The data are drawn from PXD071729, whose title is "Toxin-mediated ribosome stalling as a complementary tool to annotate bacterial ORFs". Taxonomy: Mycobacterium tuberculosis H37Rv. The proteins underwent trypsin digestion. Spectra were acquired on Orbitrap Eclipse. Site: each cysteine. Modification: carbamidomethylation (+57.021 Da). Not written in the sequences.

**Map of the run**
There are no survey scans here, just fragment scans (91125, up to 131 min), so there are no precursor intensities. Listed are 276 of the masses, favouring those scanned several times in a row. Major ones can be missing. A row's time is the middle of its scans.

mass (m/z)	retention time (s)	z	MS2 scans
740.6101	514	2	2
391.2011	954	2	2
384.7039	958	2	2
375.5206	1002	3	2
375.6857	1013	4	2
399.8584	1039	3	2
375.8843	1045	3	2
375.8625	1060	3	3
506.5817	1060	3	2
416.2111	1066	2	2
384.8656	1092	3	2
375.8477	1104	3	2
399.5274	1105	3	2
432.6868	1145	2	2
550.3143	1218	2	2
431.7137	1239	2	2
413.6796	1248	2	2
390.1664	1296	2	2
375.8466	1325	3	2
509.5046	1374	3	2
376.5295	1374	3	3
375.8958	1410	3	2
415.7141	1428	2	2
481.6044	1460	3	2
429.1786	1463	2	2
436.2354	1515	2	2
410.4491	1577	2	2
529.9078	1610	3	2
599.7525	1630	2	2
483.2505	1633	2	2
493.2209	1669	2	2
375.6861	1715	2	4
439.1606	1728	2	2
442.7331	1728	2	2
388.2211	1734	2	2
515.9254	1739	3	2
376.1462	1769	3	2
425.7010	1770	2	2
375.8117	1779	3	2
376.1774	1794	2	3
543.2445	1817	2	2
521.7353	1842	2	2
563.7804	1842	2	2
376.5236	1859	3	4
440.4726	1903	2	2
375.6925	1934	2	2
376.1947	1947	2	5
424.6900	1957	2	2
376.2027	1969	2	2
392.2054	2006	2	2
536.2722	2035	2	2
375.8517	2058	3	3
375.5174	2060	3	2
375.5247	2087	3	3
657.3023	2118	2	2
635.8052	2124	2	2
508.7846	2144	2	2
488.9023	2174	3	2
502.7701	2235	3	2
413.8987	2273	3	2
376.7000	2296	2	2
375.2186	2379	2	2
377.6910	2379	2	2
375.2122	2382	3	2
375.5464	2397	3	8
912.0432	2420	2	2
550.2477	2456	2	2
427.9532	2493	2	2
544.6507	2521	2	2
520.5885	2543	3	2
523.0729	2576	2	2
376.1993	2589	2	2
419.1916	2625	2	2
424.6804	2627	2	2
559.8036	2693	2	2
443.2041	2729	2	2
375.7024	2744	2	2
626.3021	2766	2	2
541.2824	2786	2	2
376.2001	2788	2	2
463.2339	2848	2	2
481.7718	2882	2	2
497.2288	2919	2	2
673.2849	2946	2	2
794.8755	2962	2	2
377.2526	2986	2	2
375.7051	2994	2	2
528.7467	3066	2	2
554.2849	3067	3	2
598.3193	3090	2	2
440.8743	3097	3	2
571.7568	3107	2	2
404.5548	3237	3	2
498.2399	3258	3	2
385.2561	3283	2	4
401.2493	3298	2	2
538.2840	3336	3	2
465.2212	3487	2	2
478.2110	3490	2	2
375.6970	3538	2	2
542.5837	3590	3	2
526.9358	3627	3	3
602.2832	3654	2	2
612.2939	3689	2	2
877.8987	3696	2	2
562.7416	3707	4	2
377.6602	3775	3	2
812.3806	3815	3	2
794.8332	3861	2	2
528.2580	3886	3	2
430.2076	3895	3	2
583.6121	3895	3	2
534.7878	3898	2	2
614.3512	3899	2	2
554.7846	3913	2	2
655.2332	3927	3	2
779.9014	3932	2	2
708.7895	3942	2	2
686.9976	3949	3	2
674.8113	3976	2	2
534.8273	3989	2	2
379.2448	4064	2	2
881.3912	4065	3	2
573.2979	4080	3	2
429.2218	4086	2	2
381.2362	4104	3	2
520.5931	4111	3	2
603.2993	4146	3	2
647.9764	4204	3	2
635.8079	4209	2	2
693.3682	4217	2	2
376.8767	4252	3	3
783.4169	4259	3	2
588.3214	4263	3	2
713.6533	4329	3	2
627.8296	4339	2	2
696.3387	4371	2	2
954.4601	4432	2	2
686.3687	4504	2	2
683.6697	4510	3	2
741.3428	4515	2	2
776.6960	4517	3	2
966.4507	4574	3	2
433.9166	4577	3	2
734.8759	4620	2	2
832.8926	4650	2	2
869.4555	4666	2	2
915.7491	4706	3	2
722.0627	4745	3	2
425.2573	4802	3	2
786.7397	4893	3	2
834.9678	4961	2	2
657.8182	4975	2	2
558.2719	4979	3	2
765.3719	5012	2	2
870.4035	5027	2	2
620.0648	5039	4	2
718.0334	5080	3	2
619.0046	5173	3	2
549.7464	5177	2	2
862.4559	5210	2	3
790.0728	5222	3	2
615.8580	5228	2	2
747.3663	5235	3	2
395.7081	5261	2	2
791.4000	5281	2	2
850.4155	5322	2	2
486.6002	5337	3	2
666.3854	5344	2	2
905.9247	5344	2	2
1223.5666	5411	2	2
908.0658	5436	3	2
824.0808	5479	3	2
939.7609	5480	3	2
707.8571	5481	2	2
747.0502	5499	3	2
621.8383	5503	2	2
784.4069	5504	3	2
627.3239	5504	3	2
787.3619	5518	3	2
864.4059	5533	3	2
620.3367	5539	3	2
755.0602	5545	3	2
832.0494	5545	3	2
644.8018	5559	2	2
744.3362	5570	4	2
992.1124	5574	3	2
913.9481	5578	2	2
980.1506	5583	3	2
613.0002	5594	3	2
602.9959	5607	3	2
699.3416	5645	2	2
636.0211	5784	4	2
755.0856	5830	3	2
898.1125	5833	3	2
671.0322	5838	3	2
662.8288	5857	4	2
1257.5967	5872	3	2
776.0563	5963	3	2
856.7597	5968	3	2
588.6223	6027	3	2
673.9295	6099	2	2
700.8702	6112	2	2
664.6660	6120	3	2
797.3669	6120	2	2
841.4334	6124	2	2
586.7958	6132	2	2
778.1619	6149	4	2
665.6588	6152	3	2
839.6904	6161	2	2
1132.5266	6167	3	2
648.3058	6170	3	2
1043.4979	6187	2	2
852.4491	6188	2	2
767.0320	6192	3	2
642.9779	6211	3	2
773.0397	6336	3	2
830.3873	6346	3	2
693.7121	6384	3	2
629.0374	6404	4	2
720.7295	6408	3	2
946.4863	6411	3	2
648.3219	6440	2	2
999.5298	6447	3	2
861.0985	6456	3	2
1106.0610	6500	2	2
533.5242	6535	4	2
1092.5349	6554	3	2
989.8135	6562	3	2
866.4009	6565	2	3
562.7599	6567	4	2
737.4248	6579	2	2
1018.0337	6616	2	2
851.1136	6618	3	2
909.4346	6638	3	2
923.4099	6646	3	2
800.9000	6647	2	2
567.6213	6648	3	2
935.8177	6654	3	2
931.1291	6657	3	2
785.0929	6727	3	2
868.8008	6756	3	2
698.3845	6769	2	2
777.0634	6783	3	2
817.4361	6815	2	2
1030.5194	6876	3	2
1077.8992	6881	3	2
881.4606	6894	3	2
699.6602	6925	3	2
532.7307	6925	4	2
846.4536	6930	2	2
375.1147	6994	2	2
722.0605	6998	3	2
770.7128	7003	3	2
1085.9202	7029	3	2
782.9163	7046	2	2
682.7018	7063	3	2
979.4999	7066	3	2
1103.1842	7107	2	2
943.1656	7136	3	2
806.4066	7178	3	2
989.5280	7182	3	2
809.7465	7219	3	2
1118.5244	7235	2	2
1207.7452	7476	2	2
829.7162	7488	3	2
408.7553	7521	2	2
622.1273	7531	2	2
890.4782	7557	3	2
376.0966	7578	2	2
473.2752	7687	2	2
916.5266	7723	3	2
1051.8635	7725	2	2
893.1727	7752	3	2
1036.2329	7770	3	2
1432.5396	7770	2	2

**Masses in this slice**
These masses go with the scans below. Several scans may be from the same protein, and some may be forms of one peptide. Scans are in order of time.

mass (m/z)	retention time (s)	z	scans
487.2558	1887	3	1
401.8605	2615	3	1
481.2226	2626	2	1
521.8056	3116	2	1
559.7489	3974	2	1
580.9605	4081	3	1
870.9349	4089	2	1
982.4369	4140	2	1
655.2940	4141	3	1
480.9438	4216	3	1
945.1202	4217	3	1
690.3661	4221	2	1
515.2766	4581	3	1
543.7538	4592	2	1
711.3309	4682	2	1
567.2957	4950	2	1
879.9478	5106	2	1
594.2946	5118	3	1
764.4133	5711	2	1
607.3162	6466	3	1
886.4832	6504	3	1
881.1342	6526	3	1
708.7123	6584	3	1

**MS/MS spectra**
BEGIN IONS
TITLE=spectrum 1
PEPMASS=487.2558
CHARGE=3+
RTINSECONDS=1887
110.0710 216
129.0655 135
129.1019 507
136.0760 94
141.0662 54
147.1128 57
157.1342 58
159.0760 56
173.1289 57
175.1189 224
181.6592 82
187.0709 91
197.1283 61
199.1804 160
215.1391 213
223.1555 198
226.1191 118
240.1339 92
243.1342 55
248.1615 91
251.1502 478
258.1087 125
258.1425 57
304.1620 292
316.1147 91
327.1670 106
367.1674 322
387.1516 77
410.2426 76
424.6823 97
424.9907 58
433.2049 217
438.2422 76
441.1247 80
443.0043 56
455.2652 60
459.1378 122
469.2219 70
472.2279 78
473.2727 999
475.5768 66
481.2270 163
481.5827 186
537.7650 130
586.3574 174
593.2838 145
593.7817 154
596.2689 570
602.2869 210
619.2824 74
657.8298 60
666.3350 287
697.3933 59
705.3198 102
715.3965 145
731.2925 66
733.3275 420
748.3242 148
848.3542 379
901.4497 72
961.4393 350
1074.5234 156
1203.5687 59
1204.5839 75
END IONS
Match: KKEILDHYEER (firm)
Protein: DNA-directed RNA polymerase subunit beta' (rpoC, P9WGY7)
Fragment ions:
* 596.27 = y4
* 129.10 = b2^2
* 733.33 = y5
* 848.35 = y6
* 961.44 = y7
* 367.17 = y5^2
* 304.16 = y2
* 666.34 = y10^2
* 175.12 = y1
* 433.20 = y3
* 110.07 = imm H
* 215.14 = EI-CO internal
* 602.29 = y9^2
* 481.58 = precursor-NH3^3
* 481.23 = y7^2
* 1074.52 = y8
* 593.78 = y9-H2O^2 13C
* 593.28 = y9-H2O^2
* 537.77 = y8^2
* 424.68 = y6^2
* 136.08 = imm Y
* 1203.57 = y9
* 243.13 = EI internal
Likely also present: AGEEIPQTK (2+, m/z 486.75): b2 129.07, y1 147.11, y2 248.16, b3 258.11, b4 387.15, y4 473.27, y5 586.36, y6 715.40

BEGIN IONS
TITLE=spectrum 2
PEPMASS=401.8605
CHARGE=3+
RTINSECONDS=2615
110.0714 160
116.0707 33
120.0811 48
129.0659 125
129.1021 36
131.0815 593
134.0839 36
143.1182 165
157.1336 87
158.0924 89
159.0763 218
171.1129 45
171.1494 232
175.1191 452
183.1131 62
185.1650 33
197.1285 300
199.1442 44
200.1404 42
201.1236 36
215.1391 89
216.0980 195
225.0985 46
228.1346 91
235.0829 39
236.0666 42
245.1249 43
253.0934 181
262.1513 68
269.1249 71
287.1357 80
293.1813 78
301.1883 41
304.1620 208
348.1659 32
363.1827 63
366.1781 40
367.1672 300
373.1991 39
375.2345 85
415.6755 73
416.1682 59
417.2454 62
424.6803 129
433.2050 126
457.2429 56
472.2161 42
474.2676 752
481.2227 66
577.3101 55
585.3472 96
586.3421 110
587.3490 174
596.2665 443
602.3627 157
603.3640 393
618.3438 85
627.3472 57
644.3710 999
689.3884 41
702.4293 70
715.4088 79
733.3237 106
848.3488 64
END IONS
Relative to scan 1, the neutral mass is about 256.19 Da lighter. Recurring here: that scan's y2, y3, y4, y5, y5^2, y6, y6^2 and y7^2.
Match: EILDHYEER (firm)
Protein: DNA-directed RNA polymerase subunit beta' (rpoC, P9WGY7)
Fragment ions:
* 175.12 = y1
* 596.27 = y4
* 367.17 = y5^2
* 304.16 = y2
* 110.07 = imm H
* 424.68 = y6^2
* 433.21 = y3
* 733.32 = y5
* 215.14 = a2
* 158.09 = y1-NH3
* 287.14 = y2-NH3
* 415.68 = y6-H2O^2
* 481.22 = y7^2
* 848.35 = y6
* 416.17 = y6-NH3^2
* 472.22 = y7-H2O^2
* 366.18 = LDH internal
Likely also present: SAGLGLER (2+, m/z 401.72): b2 159.08, b3 216.10, y3 417.25, y4 474.27, y5 587.35, y6 644.37, y7 715.41

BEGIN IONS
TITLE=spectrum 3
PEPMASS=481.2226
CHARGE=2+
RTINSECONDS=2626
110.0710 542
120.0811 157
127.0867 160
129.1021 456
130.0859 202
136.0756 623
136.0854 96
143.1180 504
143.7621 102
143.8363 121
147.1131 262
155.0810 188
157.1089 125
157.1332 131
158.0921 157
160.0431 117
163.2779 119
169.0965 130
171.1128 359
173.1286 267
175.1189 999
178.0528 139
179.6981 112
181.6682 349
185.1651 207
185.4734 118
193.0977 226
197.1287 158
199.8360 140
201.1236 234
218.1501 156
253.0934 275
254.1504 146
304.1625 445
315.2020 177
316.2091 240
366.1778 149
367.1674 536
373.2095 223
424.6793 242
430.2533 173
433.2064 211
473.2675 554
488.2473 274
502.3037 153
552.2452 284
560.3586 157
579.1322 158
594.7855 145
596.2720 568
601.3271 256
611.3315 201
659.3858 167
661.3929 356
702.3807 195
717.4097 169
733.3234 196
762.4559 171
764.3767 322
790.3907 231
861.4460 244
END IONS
Compared with scan 2, this peptide measures about 242.13 Da lighter. The peaks in common include that scan's y1, y2, y3, y4, y5, y5^2 and y6^2.
Match: LDHYEER (firm)
Protein: DNA-directed RNA polymerase subunit beta' (rpoC, P9WGY7)
Fragment ions:
* 175.12 = y1
* 136.08 = imm Y
* 596.27 = y4
* 110.07 = imm H
* 367.17 = y5^2
* 304.16 = y2
* 424.68 = y6^2
* 201.12 = a2
* 433.21 = y3
* 733.32 = y5
* 158.09 = y1-NH3
* 366.18 = b3
* 157.11 = y1-H2O

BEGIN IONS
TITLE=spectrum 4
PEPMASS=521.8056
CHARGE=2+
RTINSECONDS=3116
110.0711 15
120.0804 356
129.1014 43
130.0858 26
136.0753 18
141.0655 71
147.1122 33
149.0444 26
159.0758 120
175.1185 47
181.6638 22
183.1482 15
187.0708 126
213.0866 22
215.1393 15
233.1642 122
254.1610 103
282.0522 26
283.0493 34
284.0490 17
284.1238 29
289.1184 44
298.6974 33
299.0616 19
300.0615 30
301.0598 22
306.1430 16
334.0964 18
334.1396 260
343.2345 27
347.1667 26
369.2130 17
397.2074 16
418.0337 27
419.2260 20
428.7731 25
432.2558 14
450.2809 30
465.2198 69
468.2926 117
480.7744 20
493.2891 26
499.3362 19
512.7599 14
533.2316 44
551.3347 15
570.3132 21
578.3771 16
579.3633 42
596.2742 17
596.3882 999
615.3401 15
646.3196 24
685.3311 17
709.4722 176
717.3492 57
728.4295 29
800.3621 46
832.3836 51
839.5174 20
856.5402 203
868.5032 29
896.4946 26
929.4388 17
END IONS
Match: GEFIPRPVK (firm)
Protein: DNA-directed RNA polymerase subunit beta' (rpoC, P9WGY7)
Fragment ions:
* 596.39 = y5
* 120.08 = imm F
* 334.14 = b3
* 856.54 = y7
* 709.47 = y6
* 187.07 = b2
* 159.08 = a2
* 254.16 = PR internal
* 129.10 = y1-H2O
* 579.36 = y5-NH3
* 298.70 = y5^2
* 147.11 = y1
* 450.28 = PRPV internal
* 868.50 = a8
* 343.23 = y3
* 130.09 = y1-NH3
* 493.29 = y8^2
* 896.49 = b8
* 428.77 = y7^2
* 839.52 = y7-NH3
* 499.34 = y4
* 306.14 = a3
Likely also present: LPDALADGDR (2+, m/z 521.76): y1 175.12, y3 347.17, b4 397.21, y5 533.23, y6 646.32, y7 717.35, y8 832.38

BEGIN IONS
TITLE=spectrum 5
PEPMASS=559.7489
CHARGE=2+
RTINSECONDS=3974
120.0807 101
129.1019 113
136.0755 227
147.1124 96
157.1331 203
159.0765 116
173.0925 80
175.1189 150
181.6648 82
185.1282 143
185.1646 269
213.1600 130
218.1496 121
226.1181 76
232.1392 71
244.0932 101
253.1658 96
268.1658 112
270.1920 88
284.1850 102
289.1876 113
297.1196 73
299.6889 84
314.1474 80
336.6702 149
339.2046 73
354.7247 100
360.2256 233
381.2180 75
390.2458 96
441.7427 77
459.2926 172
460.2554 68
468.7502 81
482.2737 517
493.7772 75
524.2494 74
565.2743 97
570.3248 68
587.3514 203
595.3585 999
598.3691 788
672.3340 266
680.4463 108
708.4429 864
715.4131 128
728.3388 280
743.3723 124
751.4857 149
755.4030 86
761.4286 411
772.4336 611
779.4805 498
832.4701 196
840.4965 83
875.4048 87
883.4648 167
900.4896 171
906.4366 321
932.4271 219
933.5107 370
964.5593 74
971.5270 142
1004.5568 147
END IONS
Match: DAGFYW[Dioxidation]ATR (tentative)
Protein: DNA-directed RNA polymerase subunit beta' (rpoC, P9WGY7), if the peptide is right
Fragment ions:
* 728.34 = y5
* 136.08 = imm Y
* 932.43 = y7
* 175.12 = y1
* 159.08 = a2
* 244.09 = b3
* 120.08 = imm F
* 565.27 = y4
* 875.40 = y6

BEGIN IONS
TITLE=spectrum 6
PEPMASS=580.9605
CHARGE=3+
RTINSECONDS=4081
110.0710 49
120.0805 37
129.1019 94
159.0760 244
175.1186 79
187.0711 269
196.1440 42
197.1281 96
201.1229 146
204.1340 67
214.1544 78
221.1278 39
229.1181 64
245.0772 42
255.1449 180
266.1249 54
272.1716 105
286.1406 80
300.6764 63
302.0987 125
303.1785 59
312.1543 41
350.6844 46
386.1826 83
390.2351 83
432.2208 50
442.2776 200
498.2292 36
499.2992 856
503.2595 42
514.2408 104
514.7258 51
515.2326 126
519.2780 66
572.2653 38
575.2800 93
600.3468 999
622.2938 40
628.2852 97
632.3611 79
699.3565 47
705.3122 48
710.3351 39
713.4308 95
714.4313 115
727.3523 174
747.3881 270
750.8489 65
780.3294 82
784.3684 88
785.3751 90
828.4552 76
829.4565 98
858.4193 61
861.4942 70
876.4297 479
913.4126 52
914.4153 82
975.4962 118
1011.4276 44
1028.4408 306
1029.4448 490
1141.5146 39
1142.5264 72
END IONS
Match: TFHQGGVGEDITGGLPR (firm)
Protein: DNA-directed RNA polymerase subunit beta' (rpoC, P9WGY7)
Fragment ions:
* 600.35 = y6
* 499.30 = y5
* 1028.44 = b10
* 187.07 = GE internal
* 159.08 = TG internal
* 442.28 = y4
* 255.14 = y2-NH3
* 727.35 = b7
* 201.12 = DI-CO internal
* 302.10 = GED internal
* 272.17 = y2
* 514.24 = b4
* 628.29 = b6
* 713.43 = y7
* 575.28 = precursor-NH3^3
* 785.38 = b8 13C
* 784.37 = b8
* 386.18 = b3
* 286.14 = VGE internal
* 175.12 = y1
* 828.46 = y8
* 229.12 = DI internal
* 300.68 = y6^2
* 266.12 = HQ internal
* 913.41 = b9
* 514.73 = b10^2
* 110.07 = imm H
* 699.36 = a7
* 245.08 = ED internal
* 221.13 = a2
* 120.08 = imm F

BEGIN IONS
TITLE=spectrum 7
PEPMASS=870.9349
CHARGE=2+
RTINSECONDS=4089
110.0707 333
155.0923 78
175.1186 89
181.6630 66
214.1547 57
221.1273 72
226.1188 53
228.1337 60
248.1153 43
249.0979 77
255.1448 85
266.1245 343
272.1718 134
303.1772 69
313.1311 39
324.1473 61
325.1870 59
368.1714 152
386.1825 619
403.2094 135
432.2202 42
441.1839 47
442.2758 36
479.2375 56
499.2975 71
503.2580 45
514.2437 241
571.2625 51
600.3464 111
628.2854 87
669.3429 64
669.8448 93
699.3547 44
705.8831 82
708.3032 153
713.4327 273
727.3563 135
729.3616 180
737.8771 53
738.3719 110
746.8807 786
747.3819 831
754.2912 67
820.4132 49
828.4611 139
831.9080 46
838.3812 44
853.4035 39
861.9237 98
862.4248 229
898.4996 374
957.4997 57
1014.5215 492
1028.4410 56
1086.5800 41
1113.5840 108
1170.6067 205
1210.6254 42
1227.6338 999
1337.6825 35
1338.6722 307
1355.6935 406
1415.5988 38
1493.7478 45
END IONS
Same neutral mass as scan 6, in a different charge state and at about the same time. The peaks in common include that scan's b10, y1, y2, y4, y5, y6, y7 and y8.
Match: TFHQGGVGEDITGGLPR (firm)
Protein: DNA-directed RNA polymerase subunit beta' (rpoC, P9WGY7)
Fragment ions:
* 1227.63 = y13
* 747.38 = y15^2 13C
* 746.88 = y15^2
* 386.18 = b3
* 1014.52 = y10
* 1355.69 = y14
* 266.12 = HQ internal
* 110.07 = imm H
* 1338.67 = y14-NH3
* 713.43 = y7
* 514.24 = b4
* 862.42 = precursor-NH3^2
* 1170.61 = y12
* 368.17 = b3-H2O
* 828.46 = y8
* 727.36 = b7
* 272.17 = y2
* 600.35 = y6
* 738.37 = y15-NH3^2
* 1113.58 = y11
* 861.92 = precursor-H2O^2
* 669.84 = y14-NH3^2
* 175.12 = y1
* 628.29 = b6
* 255.14 = y2-NH3
* 221.13 = a2
* 499.30 = y5
* 669.34 = y14-H2O^2
* 228.13 = GGL internal
* 325.19 = GGLP internal
* 957.50 = y9
* 1028.44 = b10
* 737.88 = y15-H2O^2
* 571.26 = b5
* 820.41 = y16^2
* 699.35 = a7
* 442.28 = y4
* 1337.68 = y14-H2O

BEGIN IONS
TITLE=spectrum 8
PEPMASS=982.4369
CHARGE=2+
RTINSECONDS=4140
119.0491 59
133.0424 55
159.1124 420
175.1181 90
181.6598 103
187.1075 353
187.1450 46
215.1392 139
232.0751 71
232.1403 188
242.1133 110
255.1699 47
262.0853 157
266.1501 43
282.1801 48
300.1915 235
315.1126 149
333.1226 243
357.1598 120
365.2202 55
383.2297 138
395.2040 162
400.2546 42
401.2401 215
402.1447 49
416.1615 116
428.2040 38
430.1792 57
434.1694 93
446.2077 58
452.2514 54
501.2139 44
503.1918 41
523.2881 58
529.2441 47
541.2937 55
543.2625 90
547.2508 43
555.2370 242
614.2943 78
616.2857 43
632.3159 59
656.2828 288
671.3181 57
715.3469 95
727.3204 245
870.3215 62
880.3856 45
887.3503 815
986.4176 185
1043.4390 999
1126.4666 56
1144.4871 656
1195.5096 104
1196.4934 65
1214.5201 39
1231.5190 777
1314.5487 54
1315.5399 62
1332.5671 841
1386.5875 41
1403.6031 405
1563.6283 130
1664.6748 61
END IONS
Match: SVLTCATSTGVCATCYGR (firm)
Protein: DNA-directed RNA polymerase subunit beta' (rpoC, P9WGY7)
Fragment ions:
* 1043.44 = y9
* 1332.57 = y12
* 887.35 = y7
* 1231.52 = y11
* 1144.49 = y10
* 159.11 = a2
* 1403.60 = y13
* 187.11 = b2
* 656.28 = y5
* 727.32 = y6
* 333.12 = TCA internal
* 555.24 = y4
* 300.19 = b3
* 401.24 = b4
* 232.14 = y2
* 986.42 = y8
* 395.20 = y3
* 262.09 = TC internal
* 315.11 = TCA-H2O internal
* 215.14 = LT internal
* 383.23 = b4-H2O
* 1563.63 = y14
* 715.35 = b7-H2O
* 434.17 = TCAT internal
* 175.12 = y1
* 543.26 = b5-H2O
* 614.29 = b6-H2O
* 232.08 = CA internal
* 1315.54 = y12-NH3
* 870.32 = y7-NH3
* 1664.67 = y15
* 446.21 = LTCA internal
* 1126.47 = y10-H2O
* 133.04 = imm C(cam)
* 1314.55 = y12-H2O
* 282.18 = b3-H2O
* 187.15 = LT-CO internal
* 880.39 = y16-H2O^2
* 1386.59 = y13-NH3

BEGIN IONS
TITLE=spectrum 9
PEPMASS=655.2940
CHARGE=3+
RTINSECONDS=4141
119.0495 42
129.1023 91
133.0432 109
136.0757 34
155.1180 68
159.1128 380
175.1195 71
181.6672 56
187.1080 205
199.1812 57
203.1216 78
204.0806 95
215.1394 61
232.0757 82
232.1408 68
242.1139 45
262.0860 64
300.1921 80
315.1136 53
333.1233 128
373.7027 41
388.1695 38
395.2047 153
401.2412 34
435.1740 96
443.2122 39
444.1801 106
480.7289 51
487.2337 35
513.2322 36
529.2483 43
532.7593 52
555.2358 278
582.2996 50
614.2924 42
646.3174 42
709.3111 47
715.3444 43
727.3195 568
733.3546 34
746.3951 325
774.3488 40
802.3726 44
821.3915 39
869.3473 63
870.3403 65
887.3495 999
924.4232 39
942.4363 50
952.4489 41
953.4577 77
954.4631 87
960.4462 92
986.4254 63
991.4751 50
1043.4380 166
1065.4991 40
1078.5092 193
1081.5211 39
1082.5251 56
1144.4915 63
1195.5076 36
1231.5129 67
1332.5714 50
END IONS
The same neutral mass as scan 8, in a different charge state and at about the same time. Shared peaks include scan 8's y4, y6, y7, y8, y9, y10, y11 and y12.
Match: SVLTCATSTGVCATCYGR (firm)
Protein: DNA-directed RNA polymerase subunit beta' (rpoC, P9WGY7)
Fragment ions:
* 887.35 = y7
* 727.32 = y6
* 159.11 = a2
* 555.24 = y4
* 187.11 = b2
* 1043.44 = y9
* 395.20 = y3
* 333.12 = TCA internal
* 133.04 = imm C(cam)
* 444.18 = y7^2
* 435.17 = y7-H2O^2
* 204.08 = CA-CO internal
* 960.45 = b10-H2O
* 232.08 = CA internal
* 300.19 = b3
* 175.12 = y1
* 232.14 = y2
* 1231.51 = y11
* 262.09 = TC internal
* 986.43 = y8
* 1144.49 = y10
* 869.35 = y7-H2O
* 215.14 = LT internal
* 315.11 = TCA-H2O internal
* 1332.57 = y12
* 709.31 = y6-H2O
* 802.37 = b8-H2O
* 715.34 = b7-H2O
* 614.29 = b6-H2O
* 136.08 = imm Y
* 401.24 = b4
* 733.35 = b7

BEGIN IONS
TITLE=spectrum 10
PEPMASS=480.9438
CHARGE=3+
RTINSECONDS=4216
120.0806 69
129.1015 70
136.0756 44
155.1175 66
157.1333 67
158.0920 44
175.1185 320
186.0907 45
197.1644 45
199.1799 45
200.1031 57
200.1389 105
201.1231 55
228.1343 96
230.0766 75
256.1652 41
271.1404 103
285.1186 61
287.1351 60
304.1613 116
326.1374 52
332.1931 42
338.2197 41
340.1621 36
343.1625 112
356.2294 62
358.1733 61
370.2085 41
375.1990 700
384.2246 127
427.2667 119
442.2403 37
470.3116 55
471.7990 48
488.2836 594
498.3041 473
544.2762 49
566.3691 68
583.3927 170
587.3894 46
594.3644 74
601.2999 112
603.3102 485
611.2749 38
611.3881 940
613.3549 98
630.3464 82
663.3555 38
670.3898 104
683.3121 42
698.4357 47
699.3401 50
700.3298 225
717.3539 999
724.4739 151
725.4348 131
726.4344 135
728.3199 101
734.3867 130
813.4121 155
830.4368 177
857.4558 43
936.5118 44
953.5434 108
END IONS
Match: KVQAAIINDLAER (firm)
Protein: DNA-directed RNA polymerase subunit beta' (rpoC, P9WGY7)
Fragment ions:
* 717.35 = y6
* 611.39 = b6
* 375.20 = y3
* 488.28 = y4
* 603.31 = y5
* 498.30 = b5
* 175.12 = y1
* 700.33 = y6-NH3
* 830.44 = y7
* 583.39 = a6
* 813.41 = y7-NH3
* 724.47 = b7
* 384.22 = QAAI internal
* 427.27 = b4
* 304.16 = y2
* 343.16 = IND internal
* 953.54 = b9
* 200.14 = VQ-CO internal
* 271.14 = QAA internal
* 228.13 = VQ internal
* 230.08 = ND internal
* 594.36 = b6-NH3
* 356.23 = b3
* 358.17 = y3-NH3
* 287.14 = y2-NH3
* 200.10 = QA internal
* 470.31 = a5
* 699.34 = y6-H2O
* 158.09 = y1-NH3
* 936.51 = b9-NH3
* 370.21 = VQAA internal
* 256.17 = AAI internal
* 338.22 = b3-H2O

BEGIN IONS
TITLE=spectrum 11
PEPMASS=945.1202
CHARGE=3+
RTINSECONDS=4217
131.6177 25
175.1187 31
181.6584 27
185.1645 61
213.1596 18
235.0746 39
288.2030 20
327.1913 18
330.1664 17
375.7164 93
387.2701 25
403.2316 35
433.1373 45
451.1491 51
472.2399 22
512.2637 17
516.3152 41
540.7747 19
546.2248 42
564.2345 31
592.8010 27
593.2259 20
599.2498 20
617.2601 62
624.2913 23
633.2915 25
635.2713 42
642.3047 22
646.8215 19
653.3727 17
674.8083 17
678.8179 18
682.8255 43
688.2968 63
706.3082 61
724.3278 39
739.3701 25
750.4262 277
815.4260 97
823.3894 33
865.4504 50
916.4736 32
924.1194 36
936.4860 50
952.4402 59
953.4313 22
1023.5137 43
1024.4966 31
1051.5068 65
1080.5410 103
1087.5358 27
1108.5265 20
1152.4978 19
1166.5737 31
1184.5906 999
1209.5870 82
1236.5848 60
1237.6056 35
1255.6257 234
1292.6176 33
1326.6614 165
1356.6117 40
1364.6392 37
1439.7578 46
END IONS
Match: VLSDGDHVEVGQQLM[Oxidation]EGSADPHEVLR (firm)
Protein: DNA-directed RNA polymerase subunit beta' (rpoC, P9WGY7)
Fragment ions:
* 750.43 = y6
* 1080.54 = y10
* 375.72 = y6^2
* 1209.59 = y11
* 1051.51 = b10
* 706.31 = b7-H2O
* 185.16 = a2
* 1236.58 = b12
* 952.44 = b9
* 865.45 = y7
* 936.49 = y8
* 682.83 = b13^2
* 1023.51 = y9
* 516.32 = y4
* 1356.61 = y12
* 724.33 = b7
* 1364.64 = b13
* 823.39 = b8
* 1292.62 = y12-CH4SO
* 175.12 = y1
* 387.27 = y3
* 739.37 = b14^2
* 472.24 = b5
* 288.20 = y2
* 1108.53 = b11
* 540.77 = y10^2
* 327.19 = y5^2
* 213.16 = b2
* 678.82 = y12^2
* 512.26 = y9^2
* 653.37 = y5
Likely also present: SM[Oxidation]SELAAPGNTPSLDEVR (2+, m/z 945.45): b2 235.07, y3 403.23, b4 451.15, b5 564.23, b6 635.27, y7 815.43, y8 916.47, y10 1087.54, y11 1184.59, y12 1255.63, y13 1326.66, y14 1439.76

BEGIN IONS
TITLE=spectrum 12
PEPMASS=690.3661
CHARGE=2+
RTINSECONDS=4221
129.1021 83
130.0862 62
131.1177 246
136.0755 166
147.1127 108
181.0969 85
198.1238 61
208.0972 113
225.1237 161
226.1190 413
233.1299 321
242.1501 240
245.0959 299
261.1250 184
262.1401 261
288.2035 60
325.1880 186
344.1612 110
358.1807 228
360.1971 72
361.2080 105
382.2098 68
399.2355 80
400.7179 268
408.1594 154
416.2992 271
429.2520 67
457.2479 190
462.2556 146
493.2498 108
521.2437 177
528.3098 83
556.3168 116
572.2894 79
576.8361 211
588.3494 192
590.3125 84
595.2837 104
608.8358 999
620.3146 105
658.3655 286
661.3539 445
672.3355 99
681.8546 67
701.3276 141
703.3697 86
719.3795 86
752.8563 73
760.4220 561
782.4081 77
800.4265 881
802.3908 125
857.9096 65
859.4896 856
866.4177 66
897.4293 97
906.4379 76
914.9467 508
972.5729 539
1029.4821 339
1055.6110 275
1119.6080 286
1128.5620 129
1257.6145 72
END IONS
Match: YPM[Oxidation]IVVAQTVDK (firm)
Protein: DNA-directed RNA polymerase subunit beta' (rpoC, P9WGY7)
Fragment ions:
* 608.84 = y11^2
* 859.49 = y8
* 760.42 = y7
* 972.57 = y9
* 661.35 = y6
* 233.13 = a2
* 245.10 = PM[Oxidation] internal
* 1119.61 = y10
* 658.37 = precursor-CH4SO^2
* 1055.61 = y10-CH4SO
* 262.14 = y2
* 358.18 = PM[Oxidation]I internal
* 576.84 = y11-CH4SO^2
* 457.25 = b4-CH4SO
* 261.13 = b2
* 521.24 = b4
* 136.08 = imm Y
* 408.16 = b3
* 462.26 = y4
* 556.32 = b5-CH4SO
* 344.16 = b3-CH4SO
* 493.25 = a4
* 147.11 = y1
* 361.21 = y3
* 620.31 = b5
* 719.38 = b6
* 590.31 = y5
* 129.10 = y1-H2O
* 360.20 = M[Oxidation]IV internal
* 681.85 = precursor-NH3^2
* 130.09 = y1-NH3

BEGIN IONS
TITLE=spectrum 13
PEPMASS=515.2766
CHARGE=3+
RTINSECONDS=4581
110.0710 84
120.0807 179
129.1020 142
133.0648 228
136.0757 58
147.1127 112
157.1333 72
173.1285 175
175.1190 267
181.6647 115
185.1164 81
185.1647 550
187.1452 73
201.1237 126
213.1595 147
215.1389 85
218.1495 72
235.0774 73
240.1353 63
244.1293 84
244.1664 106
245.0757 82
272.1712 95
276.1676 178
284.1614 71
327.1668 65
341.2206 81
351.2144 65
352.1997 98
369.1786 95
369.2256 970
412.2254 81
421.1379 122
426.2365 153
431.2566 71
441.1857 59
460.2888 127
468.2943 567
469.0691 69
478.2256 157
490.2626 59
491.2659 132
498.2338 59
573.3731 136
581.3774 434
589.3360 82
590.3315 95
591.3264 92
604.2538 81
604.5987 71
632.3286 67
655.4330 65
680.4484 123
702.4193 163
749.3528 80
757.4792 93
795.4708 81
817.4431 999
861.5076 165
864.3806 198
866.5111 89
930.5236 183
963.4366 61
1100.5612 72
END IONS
Match: SGVTVSM[Oxidation]ADVLVPPR (firm)
Protein: DNA-directed RNA polymerase subunit beta' (rpoC, P9WGY7)
Fragment ions:
* 369.23 = y3
* 468.29 = y4
* 581.38 = y5
* 175.12 = y1
* 864.38 = b9
* 426.24 = b5-H2O
* 680.45 = y6
* 421.14 = SM[Oxidation]AD internal
* 352.20 = y3-NH3
* 272.17 = y2
* 591.33 = y11-H2O^2
* 866.51 = y8
* 244.13 = b3
* 185.12 = y3^2
* 795.47 = y7
* 749.35 = b8
* 327.17 = b4-H2O
* 351.21 = y3-H2O
* 963.44 = b10
Likely also present: VLDELTLAR (2+, m/z 515.30): b2 213.16, y4 460.29, y5 573.37, y6 702.42, y7 817.44, y8 930.52

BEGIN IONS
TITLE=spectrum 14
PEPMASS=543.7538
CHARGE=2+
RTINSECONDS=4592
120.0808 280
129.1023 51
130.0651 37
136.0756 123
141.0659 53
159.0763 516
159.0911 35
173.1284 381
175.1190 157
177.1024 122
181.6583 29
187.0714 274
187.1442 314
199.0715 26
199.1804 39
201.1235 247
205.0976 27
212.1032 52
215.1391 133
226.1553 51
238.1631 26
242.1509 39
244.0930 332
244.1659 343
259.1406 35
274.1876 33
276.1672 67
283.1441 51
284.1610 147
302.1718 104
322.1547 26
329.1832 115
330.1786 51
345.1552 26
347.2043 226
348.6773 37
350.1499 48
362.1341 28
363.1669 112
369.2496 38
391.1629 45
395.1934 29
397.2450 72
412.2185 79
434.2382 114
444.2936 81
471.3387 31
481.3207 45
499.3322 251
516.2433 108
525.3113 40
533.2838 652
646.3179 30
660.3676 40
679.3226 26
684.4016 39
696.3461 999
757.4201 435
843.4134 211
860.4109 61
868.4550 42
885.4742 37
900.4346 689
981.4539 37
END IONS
Match: DAGFYWATR (firm)
Protein: DNA-directed RNA polymerase subunit beta' (rpoC, P9WGY7)
Fragment ions:
* 696.35 = y5
* 900.43 = y7
* 533.28 = y4
* 159.08 = a2
* 244.09 = b3
* 120.08 = imm F
* 187.07 = b2
* 347.20 = y3
* 843.41 = y6
* 175.12 = y1
* 136.08 = imm Y
* 177.10 = GF-CO internal
* 363.17 = a4
* 276.17 = y2
* 330.18 = y3-NH3
* 350.15 = YW internal
* 391.16 = b4
* 348.68 = y5^2
* 259.14 = y2-NH3
* 159.09 = imm W
* 205.10 = GF internal
* 679.32 = y5-NH3
* 322.15 = YW-CO internal

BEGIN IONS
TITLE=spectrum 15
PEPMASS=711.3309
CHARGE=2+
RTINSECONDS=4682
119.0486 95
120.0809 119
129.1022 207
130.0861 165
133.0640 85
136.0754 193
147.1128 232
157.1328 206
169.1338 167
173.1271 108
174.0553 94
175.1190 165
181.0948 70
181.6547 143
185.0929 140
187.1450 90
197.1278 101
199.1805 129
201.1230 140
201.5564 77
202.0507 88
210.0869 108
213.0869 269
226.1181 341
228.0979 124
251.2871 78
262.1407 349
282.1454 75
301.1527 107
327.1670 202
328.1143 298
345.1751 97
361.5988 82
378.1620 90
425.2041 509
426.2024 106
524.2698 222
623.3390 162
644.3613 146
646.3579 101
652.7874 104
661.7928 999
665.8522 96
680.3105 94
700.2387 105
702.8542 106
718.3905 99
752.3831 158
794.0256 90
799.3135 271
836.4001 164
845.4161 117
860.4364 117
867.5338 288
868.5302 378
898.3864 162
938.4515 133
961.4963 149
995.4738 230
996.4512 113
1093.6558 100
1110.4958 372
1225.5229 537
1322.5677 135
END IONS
Match: VPDDGGEEVVYDK (good)
Protein: DNA-directed RNA polymerase subunit beta' (rpoC, P9WGY7)
Fragment ions:
* 661.79 = y12^2
* 1225.52 = y11
* 425.20 = y3
* 1110.50 = y10
* 262.14 = y2
* 328.11 = PDD internal
* 799.31 = b8
* 213.09 = PD internal
* 147.11 = y1
* 995.47 = y9
* 524.27 = y4
* 129.10 = y1-H2O
* 136.08 = imm Y
* 169.13 = a2
* 130.09 = y1-NH3
* 898.39 = b9
* 623.34 = y5
* 752.38 = y6
* 185.09 = PD-CO internal
* 1322.57 = y12
* 938.45 = y8
* 652.79 = y12-H2O^2
* 197.13 = b2

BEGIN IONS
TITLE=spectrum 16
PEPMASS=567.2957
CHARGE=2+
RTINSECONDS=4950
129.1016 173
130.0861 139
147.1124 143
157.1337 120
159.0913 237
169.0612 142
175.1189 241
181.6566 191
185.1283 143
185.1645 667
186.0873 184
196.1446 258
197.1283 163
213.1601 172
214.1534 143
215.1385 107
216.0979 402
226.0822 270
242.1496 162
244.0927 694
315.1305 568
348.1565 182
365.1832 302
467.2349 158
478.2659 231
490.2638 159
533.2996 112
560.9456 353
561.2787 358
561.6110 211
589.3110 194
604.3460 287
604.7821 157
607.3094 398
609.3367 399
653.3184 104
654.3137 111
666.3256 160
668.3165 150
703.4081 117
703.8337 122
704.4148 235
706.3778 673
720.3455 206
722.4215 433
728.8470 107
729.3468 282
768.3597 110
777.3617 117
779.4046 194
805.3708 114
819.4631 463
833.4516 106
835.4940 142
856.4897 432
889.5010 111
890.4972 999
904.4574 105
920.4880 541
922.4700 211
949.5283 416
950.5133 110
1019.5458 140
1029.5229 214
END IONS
Match: NEALVEIW[Dioxidation]K (good)
Protein: DNA-directed RNA polymerase subunit beta' (rpoC, P9WGY7)
Fragment ions:
* 890.50 = y7
* 244.09 = b2
* 706.38 = y5
* 315.13 = b3
* 819.46 = y6
* 216.10 = a2
* 607.31 = y4
* 365.18 = y2
* 226.08 = b2-H2O
* 159.09 = imm W
* 478.27 = y3
* 348.16 = y2-NH3
* 129.10 = y1-H2O
* 147.11 = y1
* 1019.55 = y8
* 130.09 = y1-NH3

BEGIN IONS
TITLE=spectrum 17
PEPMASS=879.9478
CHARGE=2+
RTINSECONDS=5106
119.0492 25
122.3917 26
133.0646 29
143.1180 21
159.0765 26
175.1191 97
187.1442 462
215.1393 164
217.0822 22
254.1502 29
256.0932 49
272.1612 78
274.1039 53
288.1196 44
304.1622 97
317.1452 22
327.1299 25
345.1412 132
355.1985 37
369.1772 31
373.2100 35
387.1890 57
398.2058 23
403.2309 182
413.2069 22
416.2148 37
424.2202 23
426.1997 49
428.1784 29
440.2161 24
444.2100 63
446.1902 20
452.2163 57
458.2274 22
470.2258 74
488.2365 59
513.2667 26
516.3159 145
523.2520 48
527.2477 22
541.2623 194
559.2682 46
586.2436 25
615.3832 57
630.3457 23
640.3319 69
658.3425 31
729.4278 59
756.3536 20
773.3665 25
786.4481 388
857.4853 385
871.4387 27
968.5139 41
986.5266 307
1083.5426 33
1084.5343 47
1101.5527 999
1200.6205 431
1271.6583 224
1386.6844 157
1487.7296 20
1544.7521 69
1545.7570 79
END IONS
Match: TLGTDAVDEAGNVIVER (firm)
Protein: DNA-directed RNA polymerase subunit beta' (rpoC, P9WGY7)
Fragment ions:
* 1101.55 = y10
* 187.14 = a2
* 1200.62 = y11
* 786.45 = y7
* 857.49 = y8
* 986.53 = y9
* 1271.66 = y12
* 541.26 = b6-H2O
* 403.23 = y3
* 215.14 = b2
* 1386.68 = y13
* 516.32 = y4
* 345.14 = GTDA internal
* 175.12 = y1
* 304.16 = y2
* 1545.76 = y15 13C
* 272.16 = b3
* 470.23 = b5-H2O
* 1544.75 = y15
* 640.33 = b7-H2O
* 729.43 = y6
* 488.24 = b5
* 387.19 = LGTD internal
* 615.38 = y5
* 274.10 = GTD internal
* 256.09 = GTD-H2O internal
* 1084.53 = y10-NH3
* 559.27 = b6
* 288.12 = TDA internal
* 968.51 = y9-H2O
* 355.20 = b4-H2O
* 373.21 = b4
* 1083.54 = y10-H2O
* 658.34 = b7
* 254.15 = b3-H2O
* 871.44 = precursor-NH3^2
* 159.08 = GT internal
* 773.37 = b8
* 630.35 = a7
* 217.08 = TD internal
* 1487.73 = y14

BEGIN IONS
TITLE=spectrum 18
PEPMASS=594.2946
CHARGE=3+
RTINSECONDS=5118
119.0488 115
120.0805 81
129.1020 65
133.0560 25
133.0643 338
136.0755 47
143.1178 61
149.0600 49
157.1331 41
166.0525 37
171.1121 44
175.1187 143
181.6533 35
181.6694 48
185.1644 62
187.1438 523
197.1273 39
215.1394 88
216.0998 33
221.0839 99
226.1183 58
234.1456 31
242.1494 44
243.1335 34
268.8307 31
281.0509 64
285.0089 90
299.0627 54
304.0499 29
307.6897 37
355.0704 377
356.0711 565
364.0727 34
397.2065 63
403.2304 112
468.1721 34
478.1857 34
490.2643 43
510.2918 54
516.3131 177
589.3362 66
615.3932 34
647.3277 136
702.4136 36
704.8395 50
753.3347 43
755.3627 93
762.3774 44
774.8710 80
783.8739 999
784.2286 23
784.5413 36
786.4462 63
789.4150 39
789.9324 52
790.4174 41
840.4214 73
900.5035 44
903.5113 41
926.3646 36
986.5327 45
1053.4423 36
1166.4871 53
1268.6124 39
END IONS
Relative to scan 17, this peptide measures about 21.98 Da heavier. The peaks in common include that scan's b2, y1, y3, y4, y5, y7 and y9.
Match: TLGTDAVDEAGNVIVER with a sodium ion in place of a proton (+21.982 Da); the site is not settled (good)
Protein: DNA-directed RNA polymerase subunit beta' (rpoC, P9WGY7)
Fragment ions:
* 783.87 = y15^2
* 187.14 = a2
* 516.31 = y4
* 175.12 = y1
* 647.33 = y12^2
* 403.23 = y3
* 755.36 = y14^2
* 215.14 = b2
* 774.87 = y15-H2O^2
* 840.42 = y16^2
* 786.45 = y7
* 143.12 = LG-CO internal
* 1166.49 = b12
* 704.84 = y13^2
* 986.53 = y9
* 171.11 = LG internal
* 197.13 = b2-H2O
* 615.39 = y5

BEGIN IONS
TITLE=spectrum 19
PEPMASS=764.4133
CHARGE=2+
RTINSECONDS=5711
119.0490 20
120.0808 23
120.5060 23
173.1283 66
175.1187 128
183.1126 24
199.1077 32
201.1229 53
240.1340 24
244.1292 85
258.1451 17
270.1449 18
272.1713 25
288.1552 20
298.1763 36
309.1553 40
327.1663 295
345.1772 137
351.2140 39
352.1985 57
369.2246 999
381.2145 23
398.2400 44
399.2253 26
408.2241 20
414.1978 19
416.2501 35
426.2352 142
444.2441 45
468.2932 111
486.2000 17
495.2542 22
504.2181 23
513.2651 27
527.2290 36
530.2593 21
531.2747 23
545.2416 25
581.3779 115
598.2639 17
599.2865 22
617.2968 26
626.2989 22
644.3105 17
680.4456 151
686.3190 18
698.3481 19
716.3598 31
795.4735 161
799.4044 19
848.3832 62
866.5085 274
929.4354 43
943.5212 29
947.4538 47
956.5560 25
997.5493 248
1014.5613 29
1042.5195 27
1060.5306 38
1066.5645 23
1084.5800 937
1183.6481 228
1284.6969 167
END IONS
Against scan 13, this peptide measures about 16.00 Da lighter. The peaks in common include scan 13's y1, y2, y3, y4, y5, y6, y7 and y8. Shifted by that mass: that scan's b9 to 848.38, b10 to 947.45.
Match: SGVTVSMADVLVPPR (firm)
Protein: DNA-directed RNA polymerase subunit beta' (rpoC, P9WGY7)
Fragment ions:
* 369.22 = y3
* 1084.58 = y10
* 327.17 = b4-H2O
* 866.51 = y8
* 997.55 = y9
* 1183.65 = y11
* 1284.70 = y12
* 795.47 = y7
* 680.45 = y6
* 426.24 = b5-H2O
* 345.18 = b4
* 175.12 = y1
* 581.38 = y5
* 468.29 = y4
* 244.13 = b3
* 173.13 = VT-CO internal
* 848.38 = b9
* 352.20 = y3-NH3
* 201.12 = VT internal
* 947.45 = b10
* 444.24 = b5
* 398.24 = y7^2
* 929.44 = b10-H2O
* 351.21 = y3-H2O
* 1060.53 = b11
* 416.25 = a5
* 513.27 = b6-H2O
* 1042.52 = b11-H2O
* 399.23 = ADVL internal
* 272.17 = y2
* 240.13 = GVT-H2O internal
* 183.11 = VT-H2O internal
* 531.27 = b6
* 1066.56 = y10-H2O
* 288.16 = TVS internal
* 270.14 = TVS-H2O internal
* 644.31 = b7-H2O
* 258.15 = GVT internal

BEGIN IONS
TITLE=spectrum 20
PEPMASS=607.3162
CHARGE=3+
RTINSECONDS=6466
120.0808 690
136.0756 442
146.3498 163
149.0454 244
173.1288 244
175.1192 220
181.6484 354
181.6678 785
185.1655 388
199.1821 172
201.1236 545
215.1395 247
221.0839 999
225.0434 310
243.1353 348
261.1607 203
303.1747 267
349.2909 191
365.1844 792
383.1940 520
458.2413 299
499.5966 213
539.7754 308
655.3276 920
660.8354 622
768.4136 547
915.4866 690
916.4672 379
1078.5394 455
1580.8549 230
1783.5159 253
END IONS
Match: EGLTVLEYFINTHGAR (good)
Protein: DNA-directed RNA polymerase subunit beta' (rpoC, P9WGY7)
Fragment ions:
* 655.33 = y6
* 120.08 = imm F
* 915.49 = y8
* 660.84 = y11^2
* 768.41 = y7
* 201.12 = TV internal
* 383.19 = b4-H2O
* 1078.54 = y9
* 136.08 = imm Y
* 243.14 = LE internal
* 539.78 = y9^2
* 458.24 = y8^2
* 303.17 = y3
* 215.14 = LT internal
* 173.13 = TV-CO internal
* 175.12 = y1
* 261.16 = FI internal

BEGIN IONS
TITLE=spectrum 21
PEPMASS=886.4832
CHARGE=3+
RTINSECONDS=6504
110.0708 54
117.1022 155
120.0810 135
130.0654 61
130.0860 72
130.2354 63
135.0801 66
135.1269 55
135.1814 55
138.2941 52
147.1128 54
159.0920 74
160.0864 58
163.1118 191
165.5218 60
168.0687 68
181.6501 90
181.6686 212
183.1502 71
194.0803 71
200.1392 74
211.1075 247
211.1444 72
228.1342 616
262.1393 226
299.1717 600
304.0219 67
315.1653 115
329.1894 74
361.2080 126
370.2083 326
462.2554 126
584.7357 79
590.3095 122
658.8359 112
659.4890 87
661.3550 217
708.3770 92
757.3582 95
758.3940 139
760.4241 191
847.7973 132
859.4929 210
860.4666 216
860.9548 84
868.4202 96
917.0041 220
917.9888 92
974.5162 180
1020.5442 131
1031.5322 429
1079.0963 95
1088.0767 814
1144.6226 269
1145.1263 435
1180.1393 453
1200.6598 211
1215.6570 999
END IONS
Against scan 12, this peptide measures about 1277.71 Da heavier. Shared peaks include that scan's y1, y2, y3, y4, y5, y6, y7 and y8.
Match: VQAAIINDLAERYPMIVVAQTVDK (firm)
Protein: DNA-directed RNA polymerase subunit beta' (rpoC, P9WGY7)
Fragment ions:
* 1215.66 = y22^2
* 1088.08 = y19^2
* 228.13 = b2
* 299.17 = b3
* 1180.14 = y21^2
* 1145.13 = y20^2 13C
* 1031.53 = y18^2
* 370.21 = b4
* 1144.62 = y20^2
* 211.11 = b2-NH3
* 262.14 = y2
* 917.00 = y16^2
* 661.36 = y6
* 860.47 = y15^2
* 1200.66 = y11
* 859.49 = y8
* 760.42 = y7
* 974.52 = y17^2
* 361.21 = y3
* 462.26 = y4
* 590.31 = y5
* 200.14 = a2
* 130.09 = y1-NH3
* 147.11 = y1

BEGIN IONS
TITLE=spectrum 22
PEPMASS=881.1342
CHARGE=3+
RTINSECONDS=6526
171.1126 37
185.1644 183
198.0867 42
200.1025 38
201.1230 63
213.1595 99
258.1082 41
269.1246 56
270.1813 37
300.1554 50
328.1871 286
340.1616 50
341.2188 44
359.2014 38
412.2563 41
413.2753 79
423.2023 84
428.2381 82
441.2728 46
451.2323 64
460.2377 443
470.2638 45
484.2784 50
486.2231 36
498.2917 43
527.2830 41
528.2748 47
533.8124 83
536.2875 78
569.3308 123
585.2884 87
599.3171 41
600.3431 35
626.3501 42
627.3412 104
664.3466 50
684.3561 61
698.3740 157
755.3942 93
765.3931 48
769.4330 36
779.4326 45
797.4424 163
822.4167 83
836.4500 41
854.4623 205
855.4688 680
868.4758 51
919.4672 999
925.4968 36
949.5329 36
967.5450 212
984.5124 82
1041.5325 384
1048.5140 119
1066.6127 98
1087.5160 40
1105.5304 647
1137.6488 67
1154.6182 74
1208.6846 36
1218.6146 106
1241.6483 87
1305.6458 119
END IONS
Match: LVDIGEAVGIVAAQSIGEPGTQLTM[Oxidation]R (firm)
Protein: DNA-directed RNA polymerase subunit beta' (rpoC, P9WGY7)
Fragment ions:
* 919.47 = y8
* 855.47 = y8-CH4SO
* 1105.53 = y10
* 460.24 = y8^2
* 1041.53 = y10-CH4SO
* 328.19 = b3
* 967.55 = b10
* 854.46 = b9
* 185.16 = a2
* 797.44 = b8
* 698.37 = b7
* 1048.51 = y9
* 1305.65 = y12
* 1218.61 = y11
* 627.34 = b6
* 213.16 = b2
* 1066.61 = b11
* 1241.65 = y12-CH4SO
* 423.20 = y3
* 822.42 = y7
* 428.24 = y8-CH4SO^2
* 984.51 = y9-CH4SO
* 413.28 = a4
* 536.29 = y4
* 1154.62 = y11-CH4SO
* 1137.65 = b12
* 451.23 = y8-H2O^2
* 201.12 = SI internal
* 664.35 = y5
* 300.16 = IGE internal
* 765.39 = y6
* 441.27 = b4
* 779.43 = b8-H2O
* 341.22 = AVGI internal
* 498.29 = b5
* 836.45 = b9-H2O
* 258.11 = GEA internal
* 1087.52 = y10-H2O
* 200.10 = AQ internal
* 359.20 = y3-CH4SO
* 171.11 = IG internal
* 270.18 = VGI internal
* 949.53 = b10-H2O
* 1208.68 = b13
* 600.34 = y5-CH4SO

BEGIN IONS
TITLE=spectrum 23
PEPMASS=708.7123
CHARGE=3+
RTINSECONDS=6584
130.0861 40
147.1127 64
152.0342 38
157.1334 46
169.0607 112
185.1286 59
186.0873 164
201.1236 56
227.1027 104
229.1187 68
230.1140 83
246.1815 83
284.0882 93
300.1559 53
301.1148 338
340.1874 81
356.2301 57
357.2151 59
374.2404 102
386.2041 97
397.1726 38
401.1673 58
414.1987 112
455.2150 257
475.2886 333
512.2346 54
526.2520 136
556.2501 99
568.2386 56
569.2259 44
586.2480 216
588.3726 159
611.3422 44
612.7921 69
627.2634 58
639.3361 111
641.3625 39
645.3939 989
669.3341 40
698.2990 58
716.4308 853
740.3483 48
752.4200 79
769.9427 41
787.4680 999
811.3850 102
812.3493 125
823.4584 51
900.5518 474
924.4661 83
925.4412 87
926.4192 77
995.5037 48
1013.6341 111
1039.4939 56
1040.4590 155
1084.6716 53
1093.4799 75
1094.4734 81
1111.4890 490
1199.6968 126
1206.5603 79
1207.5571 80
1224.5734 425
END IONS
Match: GQDLGDPEIDALLAAGITQVK (firm)
Protein: DNA-directed RNA polymerase subunit beta' (rpoC, P9WGY7)
Fragment ions:
* 787.47 = y8
* 645.39 = y6
* 716.43 = y7
* 1111.49 = b11
* 900.55 = y9
* 1224.57 = b12
* 301.11 = b3
* 475.29 = y4
* 455.22 = DPEI internal
* 586.25 = b6
* 186.09 = b2
* 588.37 = y5
* 1040.46 = b10
* 526.25 = PEIDA internal
* 1199.70 = y12
* 812.35 = b8
* 414.20 = b4
* 169.06 = b2-NH3
* 639.34 = PEIDAL internal
* 1013.63 = y10
* 227.10 = PE internal
* 374.24 = y3
* 386.20 = a4
* 284.09 = b3-NH3
* 246.18 = y2
* 230.11 = TQ internal
* 340.19 = PEI internal
* 1094.47 = b11-NH3
* 1207.56 = b12-NH3
* 1206.56 = b12-H2O
* 1093.48 = b11-H2O
* 229.12 = DL internal
* 147.11 = y1
* 357.22 = y3-NH3
* 185.13 = AL internal
* 401.17 = DLGD internal
* 356.23 = y3-H2O
* 568.24 = b6-H2O
* 201.12 = DL-CO internal
* 300.16 = IDA internal
* 1084.67 = y11
* 157.13 = AL-CO internal
* 569.23 = b6-NH3
* 769.94 = y15^2
* 130.09 = y1-NH3
* 397.17 = b4-NH3

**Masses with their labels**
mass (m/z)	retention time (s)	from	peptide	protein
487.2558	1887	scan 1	KKEILDHYEER	rpoC
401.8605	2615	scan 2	EILDHYEER	rpoC
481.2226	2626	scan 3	LDHYEER	rpoC
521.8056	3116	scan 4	GEFIPRPVK	rpoC
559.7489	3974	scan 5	DAGFYW[Dioxidation]ATR (only a guess)	rpoC, if the peptide is right
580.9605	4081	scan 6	TFHQGGVGEDITGGLPR	rpoC
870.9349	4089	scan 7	TFHQGGVGEDITGGLPR	rpoC
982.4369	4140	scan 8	SVLTCATSTGVCATCYGR	rpoC
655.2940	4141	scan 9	SVLTCATSTGVCATCYGR	rpoC
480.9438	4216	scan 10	KVQAAIINDLAER	rpoC
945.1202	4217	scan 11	VLSDGDHVEVGQQLM[Oxidation]EGSADPHEVLR	rpoC
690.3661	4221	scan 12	YPM[Oxidation]IVVAQTVDK	rpoC
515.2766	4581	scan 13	SGVTVSM[Oxidation]ADVLVPPR	rpoC
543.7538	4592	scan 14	DAGFYWATR	rpoC
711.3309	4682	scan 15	VPDDGGEEVVYDK	rpoC
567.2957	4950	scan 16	NEALVEIW[Dioxidation]K	rpoC
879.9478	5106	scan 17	TLGTDAVDEAGNVIVER	rpoC
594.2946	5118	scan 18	TLGTDAVDEAGNVIVER + a sodium ion in place of a proton (+21.982 Da) (site open)	rpoC
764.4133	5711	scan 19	SGVTVSMADVLVPPR	rpoC
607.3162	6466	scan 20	EGLTVLEYFINTHGAR	rpoC
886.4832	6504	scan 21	VQAAIINDLAERYPMIVVAQTVDK	rpoC
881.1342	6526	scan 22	LVDIGEAVGIVAAQSIGEPGTQLTM[Oxidation]R	rpoC
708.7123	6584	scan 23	GQDLGDPEIDALLAAGITQVK	rpoC

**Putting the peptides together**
- Scans 1, 2, 3, 4, 6, 7, 8, 9, 10, 11, 12, 13, 14, 15, 16, 17, 18, 19, 20, 21, 22 and 23: 18 peptides of DNA-directed RNA polymerase subunit beta' (rpoC, P9WGY7). These scans cover residues 691-715, 718-752, 771-779, 829-837, 842-857, 924-961, 964-981, 988-1030, 1067-1079 and 1098-1123 of its 1316 residues. Scan 5 may belong here too.